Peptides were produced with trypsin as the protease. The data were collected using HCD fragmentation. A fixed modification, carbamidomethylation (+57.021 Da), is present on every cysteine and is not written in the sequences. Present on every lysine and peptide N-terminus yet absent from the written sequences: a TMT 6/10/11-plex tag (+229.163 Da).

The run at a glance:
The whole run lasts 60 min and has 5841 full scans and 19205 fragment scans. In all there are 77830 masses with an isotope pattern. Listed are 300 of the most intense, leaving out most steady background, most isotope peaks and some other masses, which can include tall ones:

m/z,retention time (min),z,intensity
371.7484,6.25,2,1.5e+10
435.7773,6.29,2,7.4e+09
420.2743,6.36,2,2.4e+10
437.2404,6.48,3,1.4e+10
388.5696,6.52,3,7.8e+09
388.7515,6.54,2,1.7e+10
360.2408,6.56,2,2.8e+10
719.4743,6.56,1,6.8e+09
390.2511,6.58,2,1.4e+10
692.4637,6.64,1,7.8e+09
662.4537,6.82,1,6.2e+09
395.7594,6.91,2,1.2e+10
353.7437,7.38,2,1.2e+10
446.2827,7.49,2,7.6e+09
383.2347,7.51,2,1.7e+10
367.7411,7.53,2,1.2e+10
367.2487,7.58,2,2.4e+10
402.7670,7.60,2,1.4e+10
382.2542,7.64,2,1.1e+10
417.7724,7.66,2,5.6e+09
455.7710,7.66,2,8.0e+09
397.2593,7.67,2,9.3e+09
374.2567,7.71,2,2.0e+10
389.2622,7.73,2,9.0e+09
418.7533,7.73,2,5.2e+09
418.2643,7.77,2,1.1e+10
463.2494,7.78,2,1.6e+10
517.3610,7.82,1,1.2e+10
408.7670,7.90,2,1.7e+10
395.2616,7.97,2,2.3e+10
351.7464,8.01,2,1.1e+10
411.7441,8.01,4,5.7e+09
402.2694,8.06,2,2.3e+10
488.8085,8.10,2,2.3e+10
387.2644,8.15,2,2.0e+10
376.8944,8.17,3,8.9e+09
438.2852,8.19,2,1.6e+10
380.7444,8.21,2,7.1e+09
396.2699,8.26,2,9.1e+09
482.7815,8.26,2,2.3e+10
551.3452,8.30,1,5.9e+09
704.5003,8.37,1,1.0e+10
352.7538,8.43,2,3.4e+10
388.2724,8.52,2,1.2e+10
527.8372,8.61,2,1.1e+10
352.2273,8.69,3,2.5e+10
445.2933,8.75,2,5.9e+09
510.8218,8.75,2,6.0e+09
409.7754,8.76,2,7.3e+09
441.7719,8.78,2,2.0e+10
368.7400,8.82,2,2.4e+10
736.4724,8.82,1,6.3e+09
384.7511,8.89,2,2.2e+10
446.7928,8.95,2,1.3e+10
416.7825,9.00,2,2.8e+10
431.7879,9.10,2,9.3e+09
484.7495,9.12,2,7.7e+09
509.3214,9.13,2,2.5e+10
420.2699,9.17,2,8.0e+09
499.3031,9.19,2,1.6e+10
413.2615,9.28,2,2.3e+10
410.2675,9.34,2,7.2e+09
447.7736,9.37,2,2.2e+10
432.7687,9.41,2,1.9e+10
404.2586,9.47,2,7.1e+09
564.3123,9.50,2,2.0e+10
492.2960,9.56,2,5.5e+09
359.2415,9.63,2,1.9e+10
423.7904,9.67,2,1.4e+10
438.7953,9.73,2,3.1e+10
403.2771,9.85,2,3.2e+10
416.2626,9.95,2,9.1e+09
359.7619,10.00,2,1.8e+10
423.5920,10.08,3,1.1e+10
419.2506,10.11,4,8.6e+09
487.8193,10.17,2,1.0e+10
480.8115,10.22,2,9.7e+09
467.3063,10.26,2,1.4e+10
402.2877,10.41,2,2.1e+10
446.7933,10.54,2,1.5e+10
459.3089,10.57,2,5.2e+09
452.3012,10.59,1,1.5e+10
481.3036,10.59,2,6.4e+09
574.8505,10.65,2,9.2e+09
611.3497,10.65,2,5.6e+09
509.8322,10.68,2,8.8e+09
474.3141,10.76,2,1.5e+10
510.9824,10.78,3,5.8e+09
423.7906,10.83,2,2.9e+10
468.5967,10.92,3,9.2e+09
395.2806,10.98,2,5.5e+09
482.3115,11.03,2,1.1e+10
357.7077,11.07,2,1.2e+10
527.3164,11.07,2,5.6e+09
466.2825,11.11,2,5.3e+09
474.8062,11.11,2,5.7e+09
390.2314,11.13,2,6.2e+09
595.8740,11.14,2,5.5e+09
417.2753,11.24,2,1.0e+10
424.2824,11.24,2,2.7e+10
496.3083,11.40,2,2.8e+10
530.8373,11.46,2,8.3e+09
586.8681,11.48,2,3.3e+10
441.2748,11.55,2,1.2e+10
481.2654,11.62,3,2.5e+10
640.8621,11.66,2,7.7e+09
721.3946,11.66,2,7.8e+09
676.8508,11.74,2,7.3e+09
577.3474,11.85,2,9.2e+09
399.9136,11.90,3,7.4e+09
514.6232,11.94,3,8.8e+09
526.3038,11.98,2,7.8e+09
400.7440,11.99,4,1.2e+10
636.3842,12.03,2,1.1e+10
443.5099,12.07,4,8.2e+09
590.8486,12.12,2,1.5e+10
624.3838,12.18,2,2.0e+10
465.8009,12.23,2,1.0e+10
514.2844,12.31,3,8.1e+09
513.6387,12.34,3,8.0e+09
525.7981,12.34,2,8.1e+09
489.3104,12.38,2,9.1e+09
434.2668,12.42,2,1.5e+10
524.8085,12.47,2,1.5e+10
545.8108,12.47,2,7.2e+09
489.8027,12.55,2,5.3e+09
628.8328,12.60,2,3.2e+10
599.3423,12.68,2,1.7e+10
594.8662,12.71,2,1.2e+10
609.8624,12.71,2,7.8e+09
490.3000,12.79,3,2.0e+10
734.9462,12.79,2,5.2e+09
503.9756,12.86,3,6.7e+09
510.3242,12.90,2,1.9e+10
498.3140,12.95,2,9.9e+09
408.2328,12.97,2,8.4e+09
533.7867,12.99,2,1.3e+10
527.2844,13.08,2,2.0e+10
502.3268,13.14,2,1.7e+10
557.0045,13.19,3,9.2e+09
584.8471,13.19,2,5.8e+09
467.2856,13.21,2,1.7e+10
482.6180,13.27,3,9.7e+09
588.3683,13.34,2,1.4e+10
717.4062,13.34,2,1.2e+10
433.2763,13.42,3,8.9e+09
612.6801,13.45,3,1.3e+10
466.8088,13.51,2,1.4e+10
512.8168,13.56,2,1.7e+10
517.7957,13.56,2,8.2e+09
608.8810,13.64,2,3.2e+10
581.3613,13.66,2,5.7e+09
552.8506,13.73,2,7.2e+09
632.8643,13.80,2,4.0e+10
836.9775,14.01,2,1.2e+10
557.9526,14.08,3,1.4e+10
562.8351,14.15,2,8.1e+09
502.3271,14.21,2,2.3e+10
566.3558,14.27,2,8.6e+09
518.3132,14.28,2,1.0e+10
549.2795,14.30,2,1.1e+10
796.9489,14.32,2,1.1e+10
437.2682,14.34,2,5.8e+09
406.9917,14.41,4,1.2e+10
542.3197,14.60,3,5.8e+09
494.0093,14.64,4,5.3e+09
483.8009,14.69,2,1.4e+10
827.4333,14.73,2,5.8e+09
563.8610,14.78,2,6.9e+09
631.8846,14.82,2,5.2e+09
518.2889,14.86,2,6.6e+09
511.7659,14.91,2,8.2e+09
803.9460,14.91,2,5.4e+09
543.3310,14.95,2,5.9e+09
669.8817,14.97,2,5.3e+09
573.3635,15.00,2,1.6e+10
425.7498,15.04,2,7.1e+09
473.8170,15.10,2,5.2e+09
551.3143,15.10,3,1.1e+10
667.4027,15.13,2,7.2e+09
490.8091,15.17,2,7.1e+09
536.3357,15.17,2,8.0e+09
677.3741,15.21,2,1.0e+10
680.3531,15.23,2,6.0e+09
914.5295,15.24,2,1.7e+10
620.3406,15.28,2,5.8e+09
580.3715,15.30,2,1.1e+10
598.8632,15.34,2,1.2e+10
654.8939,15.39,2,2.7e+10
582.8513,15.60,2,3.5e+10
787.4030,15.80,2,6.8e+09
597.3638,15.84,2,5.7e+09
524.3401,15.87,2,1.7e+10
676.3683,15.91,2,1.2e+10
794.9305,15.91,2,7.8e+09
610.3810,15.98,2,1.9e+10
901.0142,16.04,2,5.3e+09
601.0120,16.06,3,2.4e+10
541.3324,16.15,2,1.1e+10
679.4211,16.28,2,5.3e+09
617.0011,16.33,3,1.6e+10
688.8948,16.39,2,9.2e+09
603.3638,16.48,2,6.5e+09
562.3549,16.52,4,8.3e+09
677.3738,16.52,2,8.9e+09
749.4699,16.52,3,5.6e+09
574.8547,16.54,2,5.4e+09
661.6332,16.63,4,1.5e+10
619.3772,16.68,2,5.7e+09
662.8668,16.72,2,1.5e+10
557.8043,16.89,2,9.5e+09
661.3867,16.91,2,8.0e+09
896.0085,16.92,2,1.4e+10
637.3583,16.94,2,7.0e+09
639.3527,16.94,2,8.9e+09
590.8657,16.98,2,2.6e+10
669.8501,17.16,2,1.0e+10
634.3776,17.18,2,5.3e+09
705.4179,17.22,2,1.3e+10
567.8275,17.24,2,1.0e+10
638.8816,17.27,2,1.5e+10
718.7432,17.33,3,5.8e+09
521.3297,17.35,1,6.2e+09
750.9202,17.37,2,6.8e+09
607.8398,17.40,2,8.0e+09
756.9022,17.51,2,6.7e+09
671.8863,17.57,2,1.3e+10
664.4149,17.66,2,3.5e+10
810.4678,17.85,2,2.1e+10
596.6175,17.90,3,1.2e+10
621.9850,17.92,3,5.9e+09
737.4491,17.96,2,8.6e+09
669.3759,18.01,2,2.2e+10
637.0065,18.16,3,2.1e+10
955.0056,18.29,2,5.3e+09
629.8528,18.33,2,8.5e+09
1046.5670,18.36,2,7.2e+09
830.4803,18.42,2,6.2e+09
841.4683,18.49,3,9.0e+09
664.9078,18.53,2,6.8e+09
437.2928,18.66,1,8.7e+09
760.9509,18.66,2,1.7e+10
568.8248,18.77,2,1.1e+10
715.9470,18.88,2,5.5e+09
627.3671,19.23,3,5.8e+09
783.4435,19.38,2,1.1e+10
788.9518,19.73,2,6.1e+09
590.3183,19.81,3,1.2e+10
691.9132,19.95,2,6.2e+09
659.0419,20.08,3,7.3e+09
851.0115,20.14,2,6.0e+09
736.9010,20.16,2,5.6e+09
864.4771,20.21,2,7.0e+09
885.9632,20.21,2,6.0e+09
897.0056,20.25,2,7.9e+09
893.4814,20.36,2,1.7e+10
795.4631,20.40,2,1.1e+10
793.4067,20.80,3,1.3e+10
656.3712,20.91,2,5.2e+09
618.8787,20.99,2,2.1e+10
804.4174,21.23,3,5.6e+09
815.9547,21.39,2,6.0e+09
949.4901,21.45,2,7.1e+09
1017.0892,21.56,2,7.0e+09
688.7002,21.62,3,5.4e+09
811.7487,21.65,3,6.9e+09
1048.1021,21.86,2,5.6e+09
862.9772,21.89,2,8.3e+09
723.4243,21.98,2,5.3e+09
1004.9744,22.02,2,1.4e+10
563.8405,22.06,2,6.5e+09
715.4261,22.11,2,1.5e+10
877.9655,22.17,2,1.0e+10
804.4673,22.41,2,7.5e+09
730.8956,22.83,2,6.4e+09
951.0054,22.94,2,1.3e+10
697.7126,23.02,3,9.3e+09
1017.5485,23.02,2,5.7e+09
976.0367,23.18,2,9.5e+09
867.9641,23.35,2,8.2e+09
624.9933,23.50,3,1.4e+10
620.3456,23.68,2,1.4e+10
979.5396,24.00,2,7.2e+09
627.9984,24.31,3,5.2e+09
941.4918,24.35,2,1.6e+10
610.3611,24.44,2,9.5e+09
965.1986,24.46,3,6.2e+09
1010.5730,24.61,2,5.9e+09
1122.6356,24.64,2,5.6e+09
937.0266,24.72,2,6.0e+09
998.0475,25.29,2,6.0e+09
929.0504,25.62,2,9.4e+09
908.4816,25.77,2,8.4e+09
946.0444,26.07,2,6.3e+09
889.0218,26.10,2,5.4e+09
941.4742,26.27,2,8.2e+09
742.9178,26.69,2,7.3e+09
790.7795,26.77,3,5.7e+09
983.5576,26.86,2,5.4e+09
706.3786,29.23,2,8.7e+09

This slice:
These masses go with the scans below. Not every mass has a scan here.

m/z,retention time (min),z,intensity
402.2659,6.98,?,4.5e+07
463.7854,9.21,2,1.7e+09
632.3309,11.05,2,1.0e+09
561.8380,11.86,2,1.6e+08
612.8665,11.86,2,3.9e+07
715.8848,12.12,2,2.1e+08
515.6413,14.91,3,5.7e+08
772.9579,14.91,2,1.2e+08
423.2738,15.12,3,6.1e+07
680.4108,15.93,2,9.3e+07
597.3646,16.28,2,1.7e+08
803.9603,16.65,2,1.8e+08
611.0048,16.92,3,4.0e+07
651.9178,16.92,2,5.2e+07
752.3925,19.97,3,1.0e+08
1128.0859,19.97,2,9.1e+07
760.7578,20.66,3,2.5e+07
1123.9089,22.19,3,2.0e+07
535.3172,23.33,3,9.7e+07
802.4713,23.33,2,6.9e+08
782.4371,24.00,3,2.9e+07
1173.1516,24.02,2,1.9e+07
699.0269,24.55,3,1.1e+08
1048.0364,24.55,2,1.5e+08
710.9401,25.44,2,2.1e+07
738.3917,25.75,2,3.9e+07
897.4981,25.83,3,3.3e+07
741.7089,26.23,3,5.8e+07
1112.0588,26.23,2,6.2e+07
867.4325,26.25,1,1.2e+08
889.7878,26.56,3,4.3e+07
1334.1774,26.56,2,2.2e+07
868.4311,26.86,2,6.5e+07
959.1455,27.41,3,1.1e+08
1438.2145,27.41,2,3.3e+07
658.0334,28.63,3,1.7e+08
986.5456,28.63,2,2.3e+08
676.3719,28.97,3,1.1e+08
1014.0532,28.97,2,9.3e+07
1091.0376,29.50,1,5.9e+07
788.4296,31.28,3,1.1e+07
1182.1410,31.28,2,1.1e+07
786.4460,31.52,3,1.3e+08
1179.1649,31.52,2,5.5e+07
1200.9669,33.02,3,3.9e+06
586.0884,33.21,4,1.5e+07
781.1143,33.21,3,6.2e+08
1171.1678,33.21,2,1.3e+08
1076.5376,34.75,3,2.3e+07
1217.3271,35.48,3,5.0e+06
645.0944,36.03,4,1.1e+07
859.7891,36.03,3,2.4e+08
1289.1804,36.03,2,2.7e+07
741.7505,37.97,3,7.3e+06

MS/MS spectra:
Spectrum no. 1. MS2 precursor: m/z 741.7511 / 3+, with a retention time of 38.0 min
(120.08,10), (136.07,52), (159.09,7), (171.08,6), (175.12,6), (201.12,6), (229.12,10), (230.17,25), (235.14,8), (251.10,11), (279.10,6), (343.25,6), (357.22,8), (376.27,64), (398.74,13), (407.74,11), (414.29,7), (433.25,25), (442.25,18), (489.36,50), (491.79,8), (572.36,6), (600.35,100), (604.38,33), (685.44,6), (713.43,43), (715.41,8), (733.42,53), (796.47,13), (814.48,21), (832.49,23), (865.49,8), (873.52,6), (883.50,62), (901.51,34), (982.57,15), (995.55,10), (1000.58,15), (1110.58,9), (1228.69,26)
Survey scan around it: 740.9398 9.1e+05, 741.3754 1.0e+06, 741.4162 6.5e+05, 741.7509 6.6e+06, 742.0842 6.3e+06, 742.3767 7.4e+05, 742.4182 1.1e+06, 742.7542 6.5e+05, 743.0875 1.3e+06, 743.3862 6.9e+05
Fragment annotation: immonium Y 136.07, int ID-CO 201.12, int ID 229.12, cleaved tag 230.17, int DY-CO 251.10, int DY 279.10, b1 343.25, y1 376.27, y5-H2O++ 407.74, b2 414.29, y2 489.36, a4 572.36, b4 600.35, y3 604.38, a5 685.44, b5 713.43, y4-H2O 715.41, y4 733.42, b6-H2O 796.47, b6 814.48, y5 832.49, b7-H2O 883.50, b7 901.51, b8-H2O 982.57, y6 995.55, b8 1000.58, y7 1110.58, b10 1228.69
Peptide call: LAGEITSVIDYVEDIK (near certain)

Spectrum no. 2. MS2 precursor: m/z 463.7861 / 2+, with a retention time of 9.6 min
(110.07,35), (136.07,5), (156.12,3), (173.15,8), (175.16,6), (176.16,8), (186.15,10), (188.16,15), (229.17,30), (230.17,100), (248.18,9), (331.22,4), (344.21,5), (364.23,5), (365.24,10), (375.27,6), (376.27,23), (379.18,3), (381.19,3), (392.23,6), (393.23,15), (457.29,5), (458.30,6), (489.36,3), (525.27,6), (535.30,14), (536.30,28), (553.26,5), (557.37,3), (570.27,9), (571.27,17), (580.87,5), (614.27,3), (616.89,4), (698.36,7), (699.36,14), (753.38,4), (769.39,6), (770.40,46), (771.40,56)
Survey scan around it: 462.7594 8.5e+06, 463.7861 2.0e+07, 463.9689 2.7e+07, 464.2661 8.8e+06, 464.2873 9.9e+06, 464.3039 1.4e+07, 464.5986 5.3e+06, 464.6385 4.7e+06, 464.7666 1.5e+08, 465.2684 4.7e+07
Fragment annotation: nothing assigned
Peptide call: unassigned

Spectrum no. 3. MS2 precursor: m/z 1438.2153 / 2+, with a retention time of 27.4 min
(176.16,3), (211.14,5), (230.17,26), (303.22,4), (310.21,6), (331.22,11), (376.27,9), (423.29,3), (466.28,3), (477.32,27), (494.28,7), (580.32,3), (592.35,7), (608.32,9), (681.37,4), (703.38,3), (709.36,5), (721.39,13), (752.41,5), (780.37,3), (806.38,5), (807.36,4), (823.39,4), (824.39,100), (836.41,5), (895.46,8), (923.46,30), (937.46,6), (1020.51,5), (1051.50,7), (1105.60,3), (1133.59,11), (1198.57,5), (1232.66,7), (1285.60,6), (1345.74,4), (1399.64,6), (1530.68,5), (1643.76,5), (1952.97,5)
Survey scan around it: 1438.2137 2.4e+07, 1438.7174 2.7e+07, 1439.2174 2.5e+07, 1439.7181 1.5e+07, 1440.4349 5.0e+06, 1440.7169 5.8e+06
Fragment annotation: int PL 211.14, cleaved tag 230.17, a1 303.22, int VPL 310.21, b1 331.22, y1 376.27, int PLVL 423.29, a2 466.28, y2 477.32, b2 494.28, a3 580.32, y3 592.35, b3 608.32, a4 681.37, y4-H2O 703.38, b4 709.36, y4 721.39, b5-H2O 806.38, b5-NH3 807.36, b5 824.39, y5 836.41, a6 895.46, b6 923.46, y6 937.46, b7 1020.51, y7 1051.50, a8 1105.60, b8 1133.59, y8 1198.57, b9 1232.66, y9 1285.60, b10 1345.74, y10 1399.64, y11 1530.68, y12 1643.76, y15 1952.97
Peptide call: TYNTDVPLVLMNSFNTDEDTK (near certain)

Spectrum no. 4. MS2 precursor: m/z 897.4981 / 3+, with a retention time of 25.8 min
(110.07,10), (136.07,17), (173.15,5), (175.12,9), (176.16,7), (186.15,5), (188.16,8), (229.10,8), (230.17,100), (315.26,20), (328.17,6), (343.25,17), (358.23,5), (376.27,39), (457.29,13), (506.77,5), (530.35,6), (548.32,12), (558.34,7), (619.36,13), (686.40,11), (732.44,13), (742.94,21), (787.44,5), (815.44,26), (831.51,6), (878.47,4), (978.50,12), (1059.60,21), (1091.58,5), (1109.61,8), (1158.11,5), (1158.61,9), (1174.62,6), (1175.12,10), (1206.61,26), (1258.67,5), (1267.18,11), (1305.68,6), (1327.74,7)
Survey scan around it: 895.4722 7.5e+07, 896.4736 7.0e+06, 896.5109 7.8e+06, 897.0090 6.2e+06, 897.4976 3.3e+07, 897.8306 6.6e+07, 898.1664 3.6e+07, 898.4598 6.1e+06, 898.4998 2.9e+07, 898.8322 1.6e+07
Fragment annotation: immonium Y 136.07, int PM 229.10, cleaved tag 230.17, a1 315.26, int PMV 328.17, b1 343.25, y1 376.27, b2 457.29, a3 530.35, y3 548.32, b3 558.34, y4 619.36, b4 686.40, y5 732.44, y12++ 742.94, a5 787.44, b5 815.44, y6 831.51, b6 978.50, y8 1059.60, b7 1091.58, b19++ 1158.11, b19++ isotope 1158.61, y19++ 1174.62, y19++ isotope 1175.12, b8 1206.61, b9 1305.68
Peptide call: INTQEYLDVLGRPMVLAGDK (near certain)

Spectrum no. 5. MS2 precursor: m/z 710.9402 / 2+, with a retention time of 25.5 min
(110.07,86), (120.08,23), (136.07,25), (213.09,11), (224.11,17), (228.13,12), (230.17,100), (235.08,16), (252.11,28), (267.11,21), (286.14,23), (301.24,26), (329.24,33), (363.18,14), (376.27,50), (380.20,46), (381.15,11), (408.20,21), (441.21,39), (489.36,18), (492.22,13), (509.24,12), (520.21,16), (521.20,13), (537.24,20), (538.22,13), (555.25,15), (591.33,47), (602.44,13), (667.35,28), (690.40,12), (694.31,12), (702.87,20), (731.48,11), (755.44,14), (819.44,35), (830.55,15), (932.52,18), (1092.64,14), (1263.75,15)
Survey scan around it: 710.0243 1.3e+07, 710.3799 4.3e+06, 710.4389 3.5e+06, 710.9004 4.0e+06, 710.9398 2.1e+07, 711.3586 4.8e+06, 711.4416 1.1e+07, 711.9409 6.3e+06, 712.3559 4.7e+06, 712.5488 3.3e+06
Fragment annotation: immonium F 120.08, cleaved tag 230.17, a1 301.24, b1 329.24, y1 376.27, y2 489.36, b3 591.33, y3 602.44, b4 690.40, y4 731.48, b5 819.44, y5 830.55, b6 932.52, y7 1092.64
Peptide call: VFDVELLK (near certain)

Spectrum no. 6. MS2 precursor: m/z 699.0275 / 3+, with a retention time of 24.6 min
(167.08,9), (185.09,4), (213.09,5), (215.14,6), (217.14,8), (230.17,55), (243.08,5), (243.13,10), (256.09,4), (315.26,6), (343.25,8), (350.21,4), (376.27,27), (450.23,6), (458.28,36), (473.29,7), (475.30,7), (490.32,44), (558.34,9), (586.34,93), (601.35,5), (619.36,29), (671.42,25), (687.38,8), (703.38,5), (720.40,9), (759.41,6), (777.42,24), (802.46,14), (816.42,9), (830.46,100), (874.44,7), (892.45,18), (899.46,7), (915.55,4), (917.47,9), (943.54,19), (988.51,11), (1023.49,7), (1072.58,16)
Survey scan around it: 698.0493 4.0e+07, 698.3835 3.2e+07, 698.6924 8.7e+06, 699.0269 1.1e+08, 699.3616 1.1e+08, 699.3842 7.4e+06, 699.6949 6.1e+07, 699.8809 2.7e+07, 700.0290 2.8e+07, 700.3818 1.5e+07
Fragment annotation: int IE-CO 215.14, cleaved tag 230.17, int IE 243.13, a1 315.26, b1 343.25, y1 376.27, b2 458.28, y2-NH3 473.29, y2 490.32, a3 558.34, b3 586.34, y3-H2O 601.35, y3 619.36, y4-NH3 703.38, y4 720.40, y5-H2O 759.41, y5 777.42, a5 802.46, b5 830.46, y6-H2O 874.44, y6 892.45, a6 915.55, b6 943.54, y7 1023.49, b7 1072.58
Peptide call: IDQLMIEMDGTENK (near certain)

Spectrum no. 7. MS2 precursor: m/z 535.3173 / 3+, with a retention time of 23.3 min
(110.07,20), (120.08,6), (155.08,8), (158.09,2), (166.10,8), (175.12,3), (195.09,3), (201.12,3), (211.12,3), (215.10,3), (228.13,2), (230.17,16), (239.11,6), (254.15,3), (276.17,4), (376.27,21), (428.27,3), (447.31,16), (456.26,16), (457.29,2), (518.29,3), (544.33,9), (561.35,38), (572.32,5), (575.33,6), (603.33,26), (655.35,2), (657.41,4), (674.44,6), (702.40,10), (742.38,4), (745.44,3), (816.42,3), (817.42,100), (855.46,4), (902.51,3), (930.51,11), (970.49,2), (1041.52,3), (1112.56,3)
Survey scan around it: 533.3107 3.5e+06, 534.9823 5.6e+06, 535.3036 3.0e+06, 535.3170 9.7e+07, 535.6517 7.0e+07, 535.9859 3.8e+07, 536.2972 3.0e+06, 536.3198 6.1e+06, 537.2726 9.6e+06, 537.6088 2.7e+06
Fragment annotation: immonium F 120.08, int VD 215.10, int IN 228.13, cleaved tag 230.17, y1 376.27, a2 428.27, y2 447.31, b2 456.26, y3-NH3 544.33, y3 561.35, a3 575.33, b3 603.33, y4-NH3 657.41, y4 674.44, b4 702.40, b5 817.42, a6 902.51, b6 930.51
Peptide call: PEFVDIINAK (near certain)

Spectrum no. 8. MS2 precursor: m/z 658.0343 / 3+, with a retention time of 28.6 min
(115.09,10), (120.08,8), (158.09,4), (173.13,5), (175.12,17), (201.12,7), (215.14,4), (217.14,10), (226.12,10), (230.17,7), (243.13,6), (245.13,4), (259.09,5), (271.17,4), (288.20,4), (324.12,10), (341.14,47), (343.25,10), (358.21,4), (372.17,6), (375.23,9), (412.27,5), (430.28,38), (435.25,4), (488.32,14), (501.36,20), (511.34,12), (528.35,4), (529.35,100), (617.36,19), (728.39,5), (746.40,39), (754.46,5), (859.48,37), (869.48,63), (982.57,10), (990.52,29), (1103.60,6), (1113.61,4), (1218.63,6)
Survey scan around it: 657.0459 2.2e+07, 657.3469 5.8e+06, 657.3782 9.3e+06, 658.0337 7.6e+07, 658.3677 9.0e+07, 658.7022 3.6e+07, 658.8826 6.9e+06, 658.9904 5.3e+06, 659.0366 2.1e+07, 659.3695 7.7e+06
Fragment annotation: y1-NH3 158.09, int LS-CO 173.13, y1 175.12, int LS 201.12, int IE-CO 215.14, int LM-CO 217.14, int PQ 226.12, cleaved tag 230.17, int IE 243.13, int LM 245.13, int EE 259.09, y2-NH3 271.17, y2 288.20, int PQD 341.14, b1 343.25, y3-NH3 358.21, int IEE 372.17, y3 375.23, b2-H2O 412.27, b2 430.28, y4 488.32, a3 501.36, b3-H2O 511.34, b3 529.35, y5 617.36, y6-H2O 728.39, y6 746.40, b5 754.46, y7 859.48, b6 869.48, b7 982.57, y8 990.52, y9 1103.60, b8 1113.61, y10 1218.63
Peptide call: LSVPQDLMIEELSLR (near certain)

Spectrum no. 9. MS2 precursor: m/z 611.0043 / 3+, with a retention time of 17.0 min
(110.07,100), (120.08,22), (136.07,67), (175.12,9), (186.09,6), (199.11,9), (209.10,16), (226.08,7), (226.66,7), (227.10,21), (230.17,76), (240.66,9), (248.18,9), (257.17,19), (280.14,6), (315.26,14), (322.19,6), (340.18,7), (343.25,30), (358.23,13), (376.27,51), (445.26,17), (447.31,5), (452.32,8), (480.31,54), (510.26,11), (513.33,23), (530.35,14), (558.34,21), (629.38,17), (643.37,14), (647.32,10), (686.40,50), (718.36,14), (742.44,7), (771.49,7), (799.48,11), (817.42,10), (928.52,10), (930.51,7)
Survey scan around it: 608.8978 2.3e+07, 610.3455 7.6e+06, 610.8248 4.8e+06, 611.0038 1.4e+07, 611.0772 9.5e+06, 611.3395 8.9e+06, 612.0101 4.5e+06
Fragment annotation: immonium H 110.07, immonium F 120.08, cleaved tag 230.17, y2++ 257.17, y3-NH3++ 322.19, b1 358.23, y1 376.27, b2 445.26, y2 513.33, a3 530.35, b3 558.34, b4 629.38, y3-NH3 643.37, b5 686.40, a6 771.49, b6 799.48, b7 928.52
Peptide call: QSIAGLEENFHK (near certain)

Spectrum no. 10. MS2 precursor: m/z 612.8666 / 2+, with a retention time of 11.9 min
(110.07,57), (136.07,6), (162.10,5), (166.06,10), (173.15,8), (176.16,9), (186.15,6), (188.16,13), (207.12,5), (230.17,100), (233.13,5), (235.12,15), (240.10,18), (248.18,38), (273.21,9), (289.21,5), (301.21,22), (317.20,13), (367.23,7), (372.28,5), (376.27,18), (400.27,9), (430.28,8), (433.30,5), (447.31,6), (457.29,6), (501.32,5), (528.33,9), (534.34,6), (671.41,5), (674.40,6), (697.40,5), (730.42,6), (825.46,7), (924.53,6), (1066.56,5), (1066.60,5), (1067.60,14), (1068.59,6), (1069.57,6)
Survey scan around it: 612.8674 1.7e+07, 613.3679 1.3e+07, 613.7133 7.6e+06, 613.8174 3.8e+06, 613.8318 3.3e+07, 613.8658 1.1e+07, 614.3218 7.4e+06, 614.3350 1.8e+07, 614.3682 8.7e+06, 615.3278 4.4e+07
Fragment annotation: immonium Y 136.07, cleaved tag 230.17, a2 372.28, y1 376.27, b2 400.27, y2 433.30, b3 528.33, y3 534.34, y4 697.40, y5 825.46
Peptide call: GLQYTGK (likely)

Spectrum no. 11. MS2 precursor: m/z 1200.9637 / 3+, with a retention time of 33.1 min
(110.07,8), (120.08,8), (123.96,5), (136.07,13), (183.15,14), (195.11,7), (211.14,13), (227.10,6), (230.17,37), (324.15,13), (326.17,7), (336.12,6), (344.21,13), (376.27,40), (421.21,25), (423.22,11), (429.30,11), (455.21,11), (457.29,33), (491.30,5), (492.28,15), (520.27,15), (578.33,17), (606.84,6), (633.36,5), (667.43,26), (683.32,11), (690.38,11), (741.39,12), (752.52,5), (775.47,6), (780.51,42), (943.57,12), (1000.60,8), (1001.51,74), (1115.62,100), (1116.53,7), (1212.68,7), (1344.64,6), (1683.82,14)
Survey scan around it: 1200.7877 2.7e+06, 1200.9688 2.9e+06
Fragment annotation: immonium Y 136.07, int LP-CO 183.15, int PP 195.11, int LP 211.14, int PE 227.10, cleaved tag 230.17, int PPE 324.15, int PEV 326.17, int YGD 336.12, b1 344.21, y1 376.27, int PPPE 421.21, int PPEV 423.22, a2 429.30, int PLED 455.21, b2 457.29, y2 491.30, int PPPEV 520.27, y3 578.33, int PPPEVI 633.36, b4 667.43, int PLEDLD 683.32, y4 741.39, a5 752.52, b5 780.51, b6 943.57, b7 1000.60, y6 1001.51, b8 1115.62, y7 1116.53, b9 1212.68, y9 1344.64, y12 1683.82
Peptide call: NLPLIYGDPPPEVIGIPLEDLDPYYSDK (near certain)

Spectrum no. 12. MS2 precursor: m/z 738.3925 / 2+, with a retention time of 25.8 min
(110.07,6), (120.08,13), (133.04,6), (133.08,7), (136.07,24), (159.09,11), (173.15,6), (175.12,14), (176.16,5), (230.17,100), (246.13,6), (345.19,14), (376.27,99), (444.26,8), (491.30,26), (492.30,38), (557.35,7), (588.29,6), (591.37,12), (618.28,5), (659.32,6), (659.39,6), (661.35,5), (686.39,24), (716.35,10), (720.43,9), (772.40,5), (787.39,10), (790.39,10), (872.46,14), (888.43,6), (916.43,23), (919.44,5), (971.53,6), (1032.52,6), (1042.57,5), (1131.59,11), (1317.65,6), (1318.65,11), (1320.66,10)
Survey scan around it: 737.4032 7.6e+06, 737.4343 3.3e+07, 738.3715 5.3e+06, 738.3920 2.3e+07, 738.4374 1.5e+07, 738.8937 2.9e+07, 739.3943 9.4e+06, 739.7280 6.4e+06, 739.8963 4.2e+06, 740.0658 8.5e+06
Fragment annotation: immonium C(cam) 133.04, immonium W 159.09, y1 175.12, cleaved tag 230.17, b1 345.19, b2 444.26, b3 557.35, b4 686.39, y6 790.39, b5 872.46, y7 919.44, b6 971.53, y8 1032.52, b7 1042.57, y9 1131.59
Peptide call: DVLEWVACVR (near certain)

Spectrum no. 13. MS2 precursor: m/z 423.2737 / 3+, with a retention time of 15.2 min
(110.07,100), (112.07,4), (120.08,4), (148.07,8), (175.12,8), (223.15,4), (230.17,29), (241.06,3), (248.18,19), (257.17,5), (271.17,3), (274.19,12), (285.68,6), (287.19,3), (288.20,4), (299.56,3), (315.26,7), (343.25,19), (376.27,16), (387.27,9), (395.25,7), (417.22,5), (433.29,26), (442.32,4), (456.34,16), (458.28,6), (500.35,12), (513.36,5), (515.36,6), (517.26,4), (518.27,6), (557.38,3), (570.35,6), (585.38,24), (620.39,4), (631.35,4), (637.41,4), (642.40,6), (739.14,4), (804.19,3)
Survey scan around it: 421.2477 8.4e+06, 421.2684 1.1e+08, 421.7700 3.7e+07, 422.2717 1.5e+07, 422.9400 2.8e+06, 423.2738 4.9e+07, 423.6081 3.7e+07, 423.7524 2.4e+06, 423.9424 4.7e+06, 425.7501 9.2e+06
Fragment annotation: immonium H 110.07, cleaved tag 230.17, y3++ 285.68, a1 315.26, b1 343.25, y1 376.27, y2 433.29, b2 456.34, a3 557.38, y3 570.35, b3 585.38
Peptide call: LIEIHGK (very likely)

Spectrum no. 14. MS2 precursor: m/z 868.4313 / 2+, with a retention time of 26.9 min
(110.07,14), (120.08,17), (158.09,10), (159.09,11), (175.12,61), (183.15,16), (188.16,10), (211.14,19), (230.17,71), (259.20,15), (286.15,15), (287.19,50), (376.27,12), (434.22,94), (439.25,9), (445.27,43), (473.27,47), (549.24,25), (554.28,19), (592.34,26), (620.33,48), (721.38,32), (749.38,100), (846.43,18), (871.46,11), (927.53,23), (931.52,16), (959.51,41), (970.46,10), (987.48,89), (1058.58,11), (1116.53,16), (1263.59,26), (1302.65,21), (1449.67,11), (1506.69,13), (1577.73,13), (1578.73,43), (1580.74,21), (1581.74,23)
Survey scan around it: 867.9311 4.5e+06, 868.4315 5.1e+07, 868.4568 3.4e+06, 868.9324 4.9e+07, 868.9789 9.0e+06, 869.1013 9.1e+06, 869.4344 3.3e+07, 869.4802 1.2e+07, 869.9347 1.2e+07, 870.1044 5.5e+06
Fragment annotation: immonium F 120.08, y1-NH3 158.09, immonium W 159.09, y1 175.12, int PL-CO 183.15, int PL 211.14, cleaved tag 230.17, a1 259.20, y2-NH3 286.15, b1 287.19, y3 434.22, int EPLV 439.25, a2 445.27, b2 473.27, y4 549.24, int PLVED 554.28, a3 592.34, b3 620.33, a4 721.38, b4 749.38, b5 846.43, a6 931.52, b6 959.51, y8-NH3 970.46, y8 987.48, b7 1058.58, y9 1116.53, y10 1263.59, b9 1302.65, y11 1449.67
Peptide call: GWFEPLVEDMQR (near certain)

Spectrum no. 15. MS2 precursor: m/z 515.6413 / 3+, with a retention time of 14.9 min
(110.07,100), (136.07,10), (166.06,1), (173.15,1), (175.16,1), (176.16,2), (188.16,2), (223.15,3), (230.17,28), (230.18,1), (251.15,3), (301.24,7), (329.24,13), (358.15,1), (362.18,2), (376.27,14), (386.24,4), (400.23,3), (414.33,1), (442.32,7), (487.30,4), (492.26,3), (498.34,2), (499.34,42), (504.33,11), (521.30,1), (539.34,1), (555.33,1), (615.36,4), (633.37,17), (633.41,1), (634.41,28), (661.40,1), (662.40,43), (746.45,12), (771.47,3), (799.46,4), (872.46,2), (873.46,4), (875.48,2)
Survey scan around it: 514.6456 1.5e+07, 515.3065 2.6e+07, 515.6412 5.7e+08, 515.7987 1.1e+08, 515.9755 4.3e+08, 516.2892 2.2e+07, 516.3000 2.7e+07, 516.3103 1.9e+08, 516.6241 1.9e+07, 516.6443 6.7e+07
Fragment annotation: immonium H 110.07, immonium Y 136.07, int HL-CO 223.15, cleaved tag 230.17, int HL 251.15, a1 301.24, b1 329.24, int GYH 358.15, y1 376.27, b5++ 400.23, a2 414.33, b2 442.32, y2-NH3 487.30, b3 499.34, y2 504.33, b7++ 521.30, y3-H2O 615.36, y3 633.37, a4 634.41, b4 662.40, y4 746.45, a5 771.47, b5 799.46
Peptide call: VIGYHLEQK (near certain)

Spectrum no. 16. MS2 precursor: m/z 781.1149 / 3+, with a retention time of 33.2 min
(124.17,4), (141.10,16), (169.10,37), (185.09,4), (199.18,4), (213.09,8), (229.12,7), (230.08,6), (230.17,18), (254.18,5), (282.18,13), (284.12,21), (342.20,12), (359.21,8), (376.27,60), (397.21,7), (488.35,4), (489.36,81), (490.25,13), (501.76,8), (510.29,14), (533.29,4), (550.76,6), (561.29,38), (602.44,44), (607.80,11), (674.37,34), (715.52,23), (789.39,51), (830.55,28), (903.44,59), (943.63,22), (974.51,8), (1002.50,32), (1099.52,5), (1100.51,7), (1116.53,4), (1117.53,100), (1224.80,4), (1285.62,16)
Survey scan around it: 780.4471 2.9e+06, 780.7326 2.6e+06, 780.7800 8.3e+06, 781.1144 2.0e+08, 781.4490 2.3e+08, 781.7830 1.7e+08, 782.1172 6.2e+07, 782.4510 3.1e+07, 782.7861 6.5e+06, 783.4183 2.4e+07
Fragment annotation: int PA-CO 141.10, int PA 169.10, int DP-CO 185.09, int DP 213.09, int LD 229.12, int DN 230.08, cleaved tag 230.17, int PAI 282.18, int DPA 284.12, int ILD 342.20, b1 359.21, y1 376.27, int DPAI 397.21, y2 489.36, b2 490.25, int PAILD 510.29, a3 533.29, b3 561.29, y3 602.44, b4 674.37, y4 715.52, b5 789.39, y5 830.55, b6 903.44, y6 943.63, a7 974.51, b7 1002.50, b8-H2O 1099.52, b8-NH3 1100.51, b8 1117.53, y9 1224.80, b10 1285.62
Peptide call: EMALDNVDPAILDLIIK (near certain)

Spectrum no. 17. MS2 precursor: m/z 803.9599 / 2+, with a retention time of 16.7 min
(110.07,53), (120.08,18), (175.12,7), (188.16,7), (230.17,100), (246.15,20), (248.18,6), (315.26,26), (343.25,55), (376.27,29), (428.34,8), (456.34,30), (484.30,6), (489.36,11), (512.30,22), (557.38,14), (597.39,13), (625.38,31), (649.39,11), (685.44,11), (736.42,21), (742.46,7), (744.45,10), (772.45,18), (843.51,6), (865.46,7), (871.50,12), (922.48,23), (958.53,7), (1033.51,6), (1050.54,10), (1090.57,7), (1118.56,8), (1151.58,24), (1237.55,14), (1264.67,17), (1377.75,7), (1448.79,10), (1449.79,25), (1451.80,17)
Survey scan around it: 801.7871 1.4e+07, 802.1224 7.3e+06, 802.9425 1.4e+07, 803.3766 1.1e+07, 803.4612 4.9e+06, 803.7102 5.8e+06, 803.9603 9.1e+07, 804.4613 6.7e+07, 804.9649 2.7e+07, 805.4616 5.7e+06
Fragment annotation: cleaved tag 230.17, a1 315.26, b1 343.25, y1 376.27, a2 428.34, b2 456.34, y2 489.36, b3 557.38, y3 649.39, b4 685.44, y4 736.42, b5 742.46, a6 843.51, y5 865.46, b6 871.50, y6 922.48, b7 958.53, y7-NH3 1033.51, y7 1050.54, a8 1090.57, b8 1118.56, y8 1151.58, y9 1264.67
Peptide call: LITQGESCLK (near certain)

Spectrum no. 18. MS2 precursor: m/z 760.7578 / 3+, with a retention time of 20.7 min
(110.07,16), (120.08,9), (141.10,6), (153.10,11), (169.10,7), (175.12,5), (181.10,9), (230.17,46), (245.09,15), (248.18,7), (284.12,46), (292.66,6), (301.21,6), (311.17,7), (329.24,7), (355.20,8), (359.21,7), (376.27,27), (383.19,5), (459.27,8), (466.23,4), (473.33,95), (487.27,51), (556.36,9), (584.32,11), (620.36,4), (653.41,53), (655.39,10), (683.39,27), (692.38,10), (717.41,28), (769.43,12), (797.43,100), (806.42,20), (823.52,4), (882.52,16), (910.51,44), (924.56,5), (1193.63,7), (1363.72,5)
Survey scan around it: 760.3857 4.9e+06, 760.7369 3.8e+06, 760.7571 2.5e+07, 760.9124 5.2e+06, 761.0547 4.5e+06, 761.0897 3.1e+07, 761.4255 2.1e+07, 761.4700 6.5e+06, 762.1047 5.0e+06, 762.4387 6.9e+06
Fragment annotation: int PA-CO 141.10, int PA 169.10, cleaved tag 230.17, int PM[Oxidation] 245.09, int GEP 284.12, b1 301.21, int PVN 311.17, y4++ 359.21, y1 376.27, int GEPV 383.19, a3 459.27, y2 473.33, b3 487.27, y3-CH4SO 556.36, b4 584.32, y3 620.36, y4-CH4SO 653.41, a5 655.39, b5 683.39, y4 717.41, a6 769.43, b6 797.43, y6-CH4SO 823.52, a7 882.52, b7 910.51, y7-CH4SO 924.56, b10 1193.63
Peptide call: AGEPVNIPADVTGLPM[Oxidation]PK (near certain)

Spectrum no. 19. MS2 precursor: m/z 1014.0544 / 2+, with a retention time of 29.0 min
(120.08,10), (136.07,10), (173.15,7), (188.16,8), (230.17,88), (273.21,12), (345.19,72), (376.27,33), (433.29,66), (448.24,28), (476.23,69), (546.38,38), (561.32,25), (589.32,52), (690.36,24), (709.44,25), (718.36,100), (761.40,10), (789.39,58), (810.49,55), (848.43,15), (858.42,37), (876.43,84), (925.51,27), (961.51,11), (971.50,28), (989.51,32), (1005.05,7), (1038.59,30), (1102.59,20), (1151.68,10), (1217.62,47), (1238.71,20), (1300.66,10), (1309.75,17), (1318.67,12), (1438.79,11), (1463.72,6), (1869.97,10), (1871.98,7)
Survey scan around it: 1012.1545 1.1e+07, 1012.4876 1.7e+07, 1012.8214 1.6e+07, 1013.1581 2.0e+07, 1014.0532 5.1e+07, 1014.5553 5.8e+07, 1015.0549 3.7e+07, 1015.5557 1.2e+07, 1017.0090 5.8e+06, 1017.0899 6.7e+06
Fragment annotation: immonium Y 136.07, cleaved tag 230.17, b1 345.19, y1 376.27, y2 433.29, a2 448.24, b2 476.23, y3 546.38, a3 561.32, b3 589.32, a4 690.36, y4 709.44, b4 718.36, a5 761.40, b5 789.39, y5 810.49, a6 848.43, b6-H2O 858.42, b6 876.43, y6 925.51, a7 961.51, b7-H2O 971.50, b7 989.51, precursor-H2O++ 1005.05, y7 1038.59, b8 1102.59, y8 1151.68, b9 1217.62, y9 1238.71, b10-H2O 1300.66, y10 1309.75, b10 1318.67, y11 1438.79, b11-H2O 1463.72
Peptide call: DMLEASILDTYLGK (near certain)

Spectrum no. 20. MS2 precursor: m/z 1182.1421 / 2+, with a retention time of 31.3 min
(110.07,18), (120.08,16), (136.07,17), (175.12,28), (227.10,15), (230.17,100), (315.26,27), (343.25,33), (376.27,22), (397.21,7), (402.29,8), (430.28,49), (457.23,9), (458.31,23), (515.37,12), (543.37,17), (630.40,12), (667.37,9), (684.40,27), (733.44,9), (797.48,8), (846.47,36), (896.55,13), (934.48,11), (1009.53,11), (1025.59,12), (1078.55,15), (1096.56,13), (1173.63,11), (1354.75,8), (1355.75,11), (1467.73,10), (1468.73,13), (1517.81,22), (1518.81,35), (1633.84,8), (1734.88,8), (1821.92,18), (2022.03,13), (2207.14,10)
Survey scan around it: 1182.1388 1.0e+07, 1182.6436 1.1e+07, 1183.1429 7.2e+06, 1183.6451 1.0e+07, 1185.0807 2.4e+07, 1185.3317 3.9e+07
Fragment annotation: immonium Y 136.07, y1 175.12, int PE 227.10, cleaved tag 230.17, a1 315.26, b1 343.25, int PELG 397.21, a2 402.29, b2 430.28, y4 458.31, a3 515.37, b3 543.37, b4 630.40, y6-NH3 667.37, y6 684.40, y7 797.48, b6 846.47, y8 896.55, b7 1009.53, y9 1025.59, b8-H2O 1078.55, b8 1096.56, precursor-NH3++ 1173.63, y12 1354.75, y12 isotope 1355.75, b11 1467.73, b11 isotope 1468.73, y13 1517.81, y13 isotope 1518.81
Peptide call: LSISTDYSLEEVLPELGIR (near certain)

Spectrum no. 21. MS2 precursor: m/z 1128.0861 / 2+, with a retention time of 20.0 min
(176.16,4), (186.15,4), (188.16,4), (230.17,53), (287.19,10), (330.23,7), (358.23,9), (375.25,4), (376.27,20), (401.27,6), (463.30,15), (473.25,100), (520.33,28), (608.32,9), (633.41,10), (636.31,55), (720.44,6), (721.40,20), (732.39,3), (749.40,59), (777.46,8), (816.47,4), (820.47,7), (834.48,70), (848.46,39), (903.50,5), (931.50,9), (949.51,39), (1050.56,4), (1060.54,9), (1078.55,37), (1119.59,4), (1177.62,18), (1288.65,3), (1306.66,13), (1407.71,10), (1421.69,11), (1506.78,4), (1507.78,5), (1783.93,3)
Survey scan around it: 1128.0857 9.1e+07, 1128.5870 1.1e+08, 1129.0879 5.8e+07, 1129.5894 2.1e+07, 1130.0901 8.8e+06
Fragment annotation: cleaved tag 230.17, b1 287.19, a2 330.23, b2 358.23, y1 376.27, y2 463.30, b3 473.25, y3 520.33, a4 608.32, y4 633.41, b4 636.31, y5 720.44, a5 721.40, b5 749.40, y6 777.46, y7-H2O 816.47, a6 820.47, y7 834.48, b6 848.46, b7-H2O 931.50, b7 949.51, a8 1050.56, b8-H2O 1060.54, b8 1078.55, b9 1177.62, b10-H2O 1288.65, b10 1306.66, y12 1407.71, b11 1421.69, y13 1506.78, y13 isotope 1507.78
Peptide call: GADYLVTEVEN[Deamidated]GGSLGSK (very likely)

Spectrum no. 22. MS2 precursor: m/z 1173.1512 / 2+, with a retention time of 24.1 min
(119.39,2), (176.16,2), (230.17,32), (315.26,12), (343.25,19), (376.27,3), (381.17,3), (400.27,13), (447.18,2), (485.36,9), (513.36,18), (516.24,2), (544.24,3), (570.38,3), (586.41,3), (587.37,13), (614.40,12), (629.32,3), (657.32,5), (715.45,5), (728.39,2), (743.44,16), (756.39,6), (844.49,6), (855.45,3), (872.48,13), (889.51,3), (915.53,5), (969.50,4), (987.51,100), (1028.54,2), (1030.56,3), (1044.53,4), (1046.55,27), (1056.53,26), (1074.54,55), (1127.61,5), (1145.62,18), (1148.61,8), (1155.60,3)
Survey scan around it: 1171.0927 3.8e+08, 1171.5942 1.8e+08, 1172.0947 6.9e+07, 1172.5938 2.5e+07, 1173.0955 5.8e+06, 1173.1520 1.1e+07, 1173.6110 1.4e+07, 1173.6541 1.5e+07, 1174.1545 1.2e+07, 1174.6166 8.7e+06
Fragment annotation: cleaved tag 230.17, a1 315.26, b1 343.25, y1 376.27, y3 587.37, y8 1148.61
Peptide call: LPPGEYIVVPSTFEPNK (very likely)

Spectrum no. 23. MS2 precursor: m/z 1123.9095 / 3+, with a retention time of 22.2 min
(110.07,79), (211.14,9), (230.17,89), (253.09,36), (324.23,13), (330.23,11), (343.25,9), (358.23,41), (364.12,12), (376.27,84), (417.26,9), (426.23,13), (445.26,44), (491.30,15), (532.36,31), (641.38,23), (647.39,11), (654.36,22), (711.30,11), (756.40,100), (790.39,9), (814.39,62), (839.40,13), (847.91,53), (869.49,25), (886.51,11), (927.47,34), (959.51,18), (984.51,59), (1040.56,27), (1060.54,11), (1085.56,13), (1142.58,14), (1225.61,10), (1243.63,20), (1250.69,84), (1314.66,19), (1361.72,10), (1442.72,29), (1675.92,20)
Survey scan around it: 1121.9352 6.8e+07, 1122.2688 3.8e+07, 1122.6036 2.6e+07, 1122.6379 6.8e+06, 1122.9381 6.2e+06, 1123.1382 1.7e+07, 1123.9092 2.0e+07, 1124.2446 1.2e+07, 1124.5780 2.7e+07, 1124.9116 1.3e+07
Fragment annotation: immonium H 110.07, int PL 211.14, cleaved tag 230.17, int HD 253.09, int PLL 324.23, a1 330.23, b1 358.23, y1 376.27, a2 417.26, int PSLQ 426.23, b2 445.26, y2 491.30, b4 641.38, y3 654.36, b5 756.40, b13++ 790.39, y4 814.39, b14-NH3++ 839.40, b14++ 847.91, b6 869.49, y5 927.47, b7 984.51, y6 1040.56, b8 1085.56, b9 1142.58, b10-H2O 1225.61, b10 1243.63, y8 1250.69, b11 1314.66, y9-NH3 1361.72, b12 1442.72, y12 1675.92
Peptide call: QSPVDIDTGTAQHDPSLQPLLICYDK (near certain)

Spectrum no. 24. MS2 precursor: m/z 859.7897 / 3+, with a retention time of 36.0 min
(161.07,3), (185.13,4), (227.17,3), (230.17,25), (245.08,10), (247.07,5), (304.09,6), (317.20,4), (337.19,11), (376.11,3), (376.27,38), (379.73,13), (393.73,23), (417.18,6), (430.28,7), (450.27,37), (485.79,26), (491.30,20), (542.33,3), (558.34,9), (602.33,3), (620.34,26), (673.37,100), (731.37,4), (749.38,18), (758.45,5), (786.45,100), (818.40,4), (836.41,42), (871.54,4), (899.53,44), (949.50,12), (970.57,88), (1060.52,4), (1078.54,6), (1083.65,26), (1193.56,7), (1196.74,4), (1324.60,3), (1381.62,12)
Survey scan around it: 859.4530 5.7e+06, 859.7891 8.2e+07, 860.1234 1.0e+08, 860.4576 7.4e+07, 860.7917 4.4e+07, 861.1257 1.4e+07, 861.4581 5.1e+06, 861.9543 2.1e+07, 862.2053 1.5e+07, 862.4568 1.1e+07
Fragment annotation: int IA 185.13, int II 227.17, cleaved tag 230.17, int DE 245.08, int MD 247.07, int GMD 304.09, b1 317.20, int MDE 376.11, y1 376.27, int LGMD 417.18, b2 430.28, y2 491.30, b3 558.34, y3-H2O 602.33, y3 620.34, b4 673.37, y4-H2O 731.37, y4 749.38, a5 758.45, b5 786.45, y5-H2O 818.40, y5 836.41, a6 871.54, b6 899.53, y6 949.50, b7 970.57, y7-H2O 1060.52, y7 1078.54, b8 1083.65, y8 1193.56, b9 1196.74, y9 1324.60, y10 1381.62
Peptide call: SLQDIIAILGMDELSEEDK (near certain)

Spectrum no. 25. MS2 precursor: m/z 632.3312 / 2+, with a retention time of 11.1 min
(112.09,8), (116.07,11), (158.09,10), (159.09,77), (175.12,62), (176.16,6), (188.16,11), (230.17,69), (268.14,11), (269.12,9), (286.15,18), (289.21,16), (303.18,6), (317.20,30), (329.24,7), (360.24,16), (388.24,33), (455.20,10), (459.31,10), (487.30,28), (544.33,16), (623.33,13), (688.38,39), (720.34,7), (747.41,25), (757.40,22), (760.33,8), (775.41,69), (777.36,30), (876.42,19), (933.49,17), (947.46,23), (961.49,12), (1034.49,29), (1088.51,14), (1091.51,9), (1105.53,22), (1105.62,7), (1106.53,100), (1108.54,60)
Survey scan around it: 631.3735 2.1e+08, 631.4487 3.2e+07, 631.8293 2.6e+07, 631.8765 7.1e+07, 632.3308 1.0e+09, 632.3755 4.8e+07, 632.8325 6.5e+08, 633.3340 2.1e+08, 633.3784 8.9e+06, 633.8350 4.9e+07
Fragment annotation: immonium R-NH3 112.09, y1-NH3 158.09, immonium W 159.09, y1 175.12, cleaved tag 230.17, y2-NH3 286.15, a1 289.21, y2 303.18, b1 317.20, a2 360.24, b2 388.24, a3 459.31, b3 487.30, b4 544.33, precursor-H2O++ 623.33, b6 688.38, y6 720.34, a7 747.41, b7-H2O 757.40, y7-NH3 760.33, b7 775.41, y7 777.36, y8 876.42, a8 933.49, y9 947.46, b8 961.49
Peptide call: SAVGSGSWQR (near certain)

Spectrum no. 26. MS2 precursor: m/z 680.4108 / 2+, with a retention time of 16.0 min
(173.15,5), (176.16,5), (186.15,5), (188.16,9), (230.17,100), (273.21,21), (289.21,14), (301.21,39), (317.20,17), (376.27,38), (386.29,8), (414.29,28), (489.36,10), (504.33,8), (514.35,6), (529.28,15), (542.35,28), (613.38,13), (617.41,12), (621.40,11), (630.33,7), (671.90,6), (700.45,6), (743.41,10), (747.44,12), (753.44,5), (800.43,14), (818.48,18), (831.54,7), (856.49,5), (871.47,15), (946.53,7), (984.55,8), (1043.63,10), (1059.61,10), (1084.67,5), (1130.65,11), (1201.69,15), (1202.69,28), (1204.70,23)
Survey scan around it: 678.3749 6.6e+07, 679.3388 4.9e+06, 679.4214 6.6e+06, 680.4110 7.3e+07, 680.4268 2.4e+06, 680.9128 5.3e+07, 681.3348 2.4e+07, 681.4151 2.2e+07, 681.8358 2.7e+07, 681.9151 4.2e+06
Fragment annotation: cleaved tag 230.17, a1 289.21, b1 317.20, y1 376.27, y2 504.33, b3 529.28, y3 617.41, b4 630.33, precursor-NH3++ 671.90, b5 743.41, y5 831.54, b6 856.49, b7 984.55, y7 1043.63
Peptide call: SPDTILQK (near certain)

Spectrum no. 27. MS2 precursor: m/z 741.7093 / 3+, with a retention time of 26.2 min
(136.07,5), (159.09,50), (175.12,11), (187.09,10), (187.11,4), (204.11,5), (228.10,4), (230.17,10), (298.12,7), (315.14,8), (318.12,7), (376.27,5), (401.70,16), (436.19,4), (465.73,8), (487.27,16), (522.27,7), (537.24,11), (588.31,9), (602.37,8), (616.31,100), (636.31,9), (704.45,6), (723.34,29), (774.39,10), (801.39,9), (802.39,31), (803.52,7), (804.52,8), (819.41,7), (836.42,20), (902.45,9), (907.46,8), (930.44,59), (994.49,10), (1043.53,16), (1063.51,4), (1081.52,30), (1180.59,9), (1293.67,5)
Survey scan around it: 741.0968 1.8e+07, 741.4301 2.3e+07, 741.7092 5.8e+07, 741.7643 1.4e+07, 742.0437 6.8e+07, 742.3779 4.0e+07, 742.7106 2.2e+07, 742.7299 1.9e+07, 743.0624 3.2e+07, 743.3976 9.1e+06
Fragment annotation: immonium W 159.09, y1 175.12, int VS 187.11, cleaved tag 230.17, int WQ 315.14, y2-NH3 318.12, y3 436.19, b3 487.27, y4 537.24, a4 588.31, b4 616.31, y5 636.31, y6 723.34, a5 774.39, b5 802.39, y7 836.42, a6 902.45, y8 907.46, b6 930.44, y9 994.49, b7 1043.53, y10-H2O 1063.51, y10 1081.52, y11 1180.59, y12 1293.67
Peptide call: EGAEWQLVSSAISVTTCR (near certain)

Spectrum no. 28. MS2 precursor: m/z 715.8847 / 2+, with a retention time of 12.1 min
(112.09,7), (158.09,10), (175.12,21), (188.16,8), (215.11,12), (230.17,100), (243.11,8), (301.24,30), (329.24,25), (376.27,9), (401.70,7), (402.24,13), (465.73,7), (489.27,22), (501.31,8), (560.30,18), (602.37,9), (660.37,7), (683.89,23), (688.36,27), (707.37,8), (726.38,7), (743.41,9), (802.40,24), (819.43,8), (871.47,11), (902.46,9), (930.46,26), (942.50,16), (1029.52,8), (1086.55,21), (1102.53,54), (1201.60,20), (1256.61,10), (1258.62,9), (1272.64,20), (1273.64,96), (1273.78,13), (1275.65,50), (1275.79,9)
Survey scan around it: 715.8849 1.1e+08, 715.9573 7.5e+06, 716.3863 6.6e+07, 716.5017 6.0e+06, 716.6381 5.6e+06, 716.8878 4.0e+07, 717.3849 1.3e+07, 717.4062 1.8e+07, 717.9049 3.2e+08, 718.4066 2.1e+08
Fragment annotation: immonium R-NH3 112.09, y1-NH3 158.09, y1 175.12, y2-NH3 215.11, cleaved tag 230.17, int QN 243.11, a1 301.24, b1 329.24, y4 402.24, b2 489.27, y5 501.31, b3 560.30, a4 660.37, b4 688.36, precursor-NH3++ 707.37, y7-NH3 726.38, y7 743.41, b5 802.40, y8 871.47, a6 902.46, b6 930.46, y9 942.50, b7 1029.52, b8 1086.55, y10 1102.53
Peptide call: VCAQNQVGIGR (near certain)

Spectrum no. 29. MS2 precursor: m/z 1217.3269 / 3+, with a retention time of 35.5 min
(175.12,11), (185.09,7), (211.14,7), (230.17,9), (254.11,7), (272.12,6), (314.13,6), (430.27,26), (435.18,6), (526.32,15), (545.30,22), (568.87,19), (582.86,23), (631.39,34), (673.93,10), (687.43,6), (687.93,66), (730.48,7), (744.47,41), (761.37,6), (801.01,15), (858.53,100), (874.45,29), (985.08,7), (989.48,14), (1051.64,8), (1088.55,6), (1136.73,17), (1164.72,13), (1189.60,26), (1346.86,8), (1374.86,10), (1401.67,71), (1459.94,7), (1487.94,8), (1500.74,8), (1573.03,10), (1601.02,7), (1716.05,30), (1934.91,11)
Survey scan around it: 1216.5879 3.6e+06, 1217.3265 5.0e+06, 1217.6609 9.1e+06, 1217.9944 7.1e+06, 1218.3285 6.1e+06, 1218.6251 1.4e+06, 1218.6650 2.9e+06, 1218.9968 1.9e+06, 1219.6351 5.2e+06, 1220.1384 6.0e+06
Fragment annotation: y1 175.12, int PS 185.09, int PL 211.14, cleaved tag 230.17, int PSS-H2O 254.11, int PSS 272.12, int PDT 314.13, y4 430.27, int PSSY 435.18, b7++ 526.32, y5 545.30, b8++ 582.86, b9++ 631.39, b10++ 687.93, b11++ 744.47, y7 761.37, b12++ 801.01, b13++ 858.53, y8 874.45, b16-H2O++ 985.08, y9 989.48, b7 1051.64, y10 1088.55, a8 1136.73, b8 1164.72, y11 1189.60, a10 1346.86, b10 1374.86, y13 1401.67, a11 1459.94, b11 1487.94, y14 1500.74, a12 1573.03, b12 1601.02, b13 1716.05, y18 1934.91
Peptide call: LERPLVNLPLLLDPSSYVPDTVDLTDDALAR (near certain)

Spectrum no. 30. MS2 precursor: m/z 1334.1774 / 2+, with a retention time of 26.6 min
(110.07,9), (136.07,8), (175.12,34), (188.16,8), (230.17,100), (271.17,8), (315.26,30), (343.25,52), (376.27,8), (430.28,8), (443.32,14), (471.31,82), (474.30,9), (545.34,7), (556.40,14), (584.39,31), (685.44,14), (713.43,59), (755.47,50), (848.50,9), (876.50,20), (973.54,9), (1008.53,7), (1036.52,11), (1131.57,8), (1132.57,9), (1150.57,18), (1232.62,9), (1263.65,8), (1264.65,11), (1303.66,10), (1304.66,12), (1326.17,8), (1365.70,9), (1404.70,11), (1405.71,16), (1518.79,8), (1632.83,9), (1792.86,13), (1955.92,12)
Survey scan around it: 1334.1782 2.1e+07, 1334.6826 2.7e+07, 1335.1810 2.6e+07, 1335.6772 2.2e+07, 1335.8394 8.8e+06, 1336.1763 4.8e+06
Fragment annotation: immonium Y 136.07, y1 175.12, cleaved tag 230.17, y2-NH3 271.17, a1 315.26, b1 343.25, a2 443.32, b2 471.31, y4 474.30, y5 545.34, a3 556.40, b3 584.39, a4 685.44, b4 713.43, y7 755.47, a5 848.50, b5 876.50, a6 1008.53, b6 1036.52, y10 1131.57, y10 isotope 1132.57, b7 1150.57, y11 1232.62, b8 1263.65, b8 isotope 1264.65, y12 1303.66, y12 isotope 1304.66, y13 1404.70, y13 isotope 1405.71
Peptide call: LQLEYCNLTATSCEPLASVLR (near certain)

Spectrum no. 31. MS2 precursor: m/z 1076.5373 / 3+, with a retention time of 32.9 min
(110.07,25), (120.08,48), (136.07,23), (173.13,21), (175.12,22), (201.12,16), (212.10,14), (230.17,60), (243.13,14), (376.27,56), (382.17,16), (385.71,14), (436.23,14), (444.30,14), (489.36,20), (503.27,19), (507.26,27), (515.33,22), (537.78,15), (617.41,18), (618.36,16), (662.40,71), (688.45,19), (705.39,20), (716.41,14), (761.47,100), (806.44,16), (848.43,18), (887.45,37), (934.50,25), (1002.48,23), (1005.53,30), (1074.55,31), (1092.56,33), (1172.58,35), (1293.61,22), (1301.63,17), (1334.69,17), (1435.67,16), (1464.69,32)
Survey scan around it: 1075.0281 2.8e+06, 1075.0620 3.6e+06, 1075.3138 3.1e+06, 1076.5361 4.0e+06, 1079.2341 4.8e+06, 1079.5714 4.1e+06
Fragment annotation: nothing assigned
Peptide call: no peptide assigned

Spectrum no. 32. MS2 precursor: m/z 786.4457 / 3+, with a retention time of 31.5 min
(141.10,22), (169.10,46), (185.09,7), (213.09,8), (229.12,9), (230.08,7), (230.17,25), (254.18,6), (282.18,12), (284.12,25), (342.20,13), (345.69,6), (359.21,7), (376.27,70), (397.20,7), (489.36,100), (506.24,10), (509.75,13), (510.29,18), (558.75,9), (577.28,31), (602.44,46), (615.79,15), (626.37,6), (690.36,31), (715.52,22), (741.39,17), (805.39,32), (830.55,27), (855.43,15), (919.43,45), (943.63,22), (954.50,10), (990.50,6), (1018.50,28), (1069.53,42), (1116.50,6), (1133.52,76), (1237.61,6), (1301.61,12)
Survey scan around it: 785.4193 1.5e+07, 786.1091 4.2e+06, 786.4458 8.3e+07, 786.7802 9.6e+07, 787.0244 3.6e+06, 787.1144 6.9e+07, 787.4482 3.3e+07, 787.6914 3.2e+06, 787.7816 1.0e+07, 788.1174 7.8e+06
Relative to scan 16, the neutral mass is about 15.99 Da heavier. Shared peaks include scan 16's b1, y1, y2, y3, y4, y5 and y6. Moved by the same mass: scan 16's b2 to 506.24, b3 to 577.28, b4 to 690.36, b5 to 805.39, b6 to 919.43.
Fragment annotation: int PA-CO 141.10, int PA 169.10, int DP-CO 185.09, int DP 213.09, int LD 229.12, int DN 230.08, cleaved tag 230.17, int PAI 282.18, int DPA 284.12, int ILD 342.20, b1 359.21, y1 376.27, int DPAI 397.20, y2 489.36, b2 506.24, int PAILD 510.29, b3 577.28, y3 602.44, b4-CH4SO 626.37, b4 690.36, y4 715.52, b5-CH4SO 741.39, b5 805.39, y5 830.55, b6-CH4SO 855.43, b6 919.43, y6 943.63, b7-CH4SO 954.50, a7 990.50, b7 1018.50, b8-CH4SO 1069.53, b8-NH3 1116.50, b8 1133.52, b10-CH4SO 1237.61, b10 1301.61
Peptide call: EM[Oxidation]ALDNVDPAILDLIIK (near certain)

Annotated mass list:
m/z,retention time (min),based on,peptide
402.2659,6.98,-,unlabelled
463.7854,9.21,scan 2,unlabelled
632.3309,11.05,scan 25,SAVGSGSWQR
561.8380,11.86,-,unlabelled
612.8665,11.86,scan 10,GLQYTGK (uncertain)
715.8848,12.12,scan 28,VCAQNQVGIGR
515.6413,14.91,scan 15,VIGYHLEQK
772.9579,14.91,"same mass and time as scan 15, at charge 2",VIGYHLEQK
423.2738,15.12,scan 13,LIEIHGK
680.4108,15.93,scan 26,SPDTILQK
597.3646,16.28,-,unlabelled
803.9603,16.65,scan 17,LITQGESCLK
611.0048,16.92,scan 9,QSIAGLEENFHK
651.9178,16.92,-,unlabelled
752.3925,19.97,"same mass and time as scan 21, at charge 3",GADYLVTEVEN[Deamidated]GGSLGSK
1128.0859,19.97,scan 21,GADYLVTEVEN[Deamidated]GGSLGSK
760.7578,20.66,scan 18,AGEPVNIPADVTGLPM[Oxidation]PK
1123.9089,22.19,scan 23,QSPVDIDTGTAQHDPSLQPLLICYDK
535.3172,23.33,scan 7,PEFVDIINAK
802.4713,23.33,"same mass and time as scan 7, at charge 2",PEFVDIINAK
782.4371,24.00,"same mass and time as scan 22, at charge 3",LPPGEYIVVPSTFEPNK
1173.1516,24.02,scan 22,LPPGEYIVVPSTFEPNK
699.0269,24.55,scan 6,IDQLMIEMDGTENK
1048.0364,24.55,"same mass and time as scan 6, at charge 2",IDQLMIEMDGTENK
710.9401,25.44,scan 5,VFDVELLK
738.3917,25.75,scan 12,DVLEWVACVR
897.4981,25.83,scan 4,INTQEYLDVLGRPMVLAGDK
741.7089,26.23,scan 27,EGAEWQLVSSAISVTTCR
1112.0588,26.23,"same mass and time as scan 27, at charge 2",EGAEWQLVSSAISVTTCR
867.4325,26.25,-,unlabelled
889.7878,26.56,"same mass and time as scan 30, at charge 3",LQLEYCNLTATSCEPLASVLR
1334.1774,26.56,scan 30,LQLEYCNLTATSCEPLASVLR
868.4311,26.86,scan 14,GWFEPLVEDMQR
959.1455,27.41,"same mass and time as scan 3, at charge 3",TYNTDVPLVLMNSFNTDEDTK
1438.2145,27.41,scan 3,TYNTDVPLVLMNSFNTDEDTK
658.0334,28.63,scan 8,LSVPQDLMIEELSLR
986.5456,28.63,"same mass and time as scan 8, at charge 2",LSVPQDLMIEELSLR
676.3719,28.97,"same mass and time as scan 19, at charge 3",DMLEASILDTYLGK
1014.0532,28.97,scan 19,DMLEASILDTYLGK
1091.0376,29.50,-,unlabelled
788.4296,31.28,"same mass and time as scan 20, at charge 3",LSISTDYSLEEVLPELGIR
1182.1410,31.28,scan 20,LSISTDYSLEEVLPELGIR
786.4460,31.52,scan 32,EM[Oxidation]ALDNVDPAILDLIIK
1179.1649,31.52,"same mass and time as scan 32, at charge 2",EM[Oxidation]ALDNVDPAILDLIIK
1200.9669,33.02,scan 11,NLPLIYGDPPPEVIGIPLEDLDPYYSDK
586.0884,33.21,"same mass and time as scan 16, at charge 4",EMALDNVDPAILDLIIK
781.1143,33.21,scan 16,EMALDNVDPAILDLIIK
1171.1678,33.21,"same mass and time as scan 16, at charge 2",EMALDNVDPAILDLIIK
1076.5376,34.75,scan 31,unlabelled
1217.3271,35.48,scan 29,LERPLVNLPLLLDPSSYVPDTVDLTDDALAR
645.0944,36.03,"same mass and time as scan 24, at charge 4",SLQDIIAILGMDELSEEDK
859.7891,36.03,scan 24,SLQDIIAILGMDELSEEDK
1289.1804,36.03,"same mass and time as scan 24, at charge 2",SLQDIIAILGMDELSEEDK
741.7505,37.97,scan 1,LAGEITSVIDYVEDIK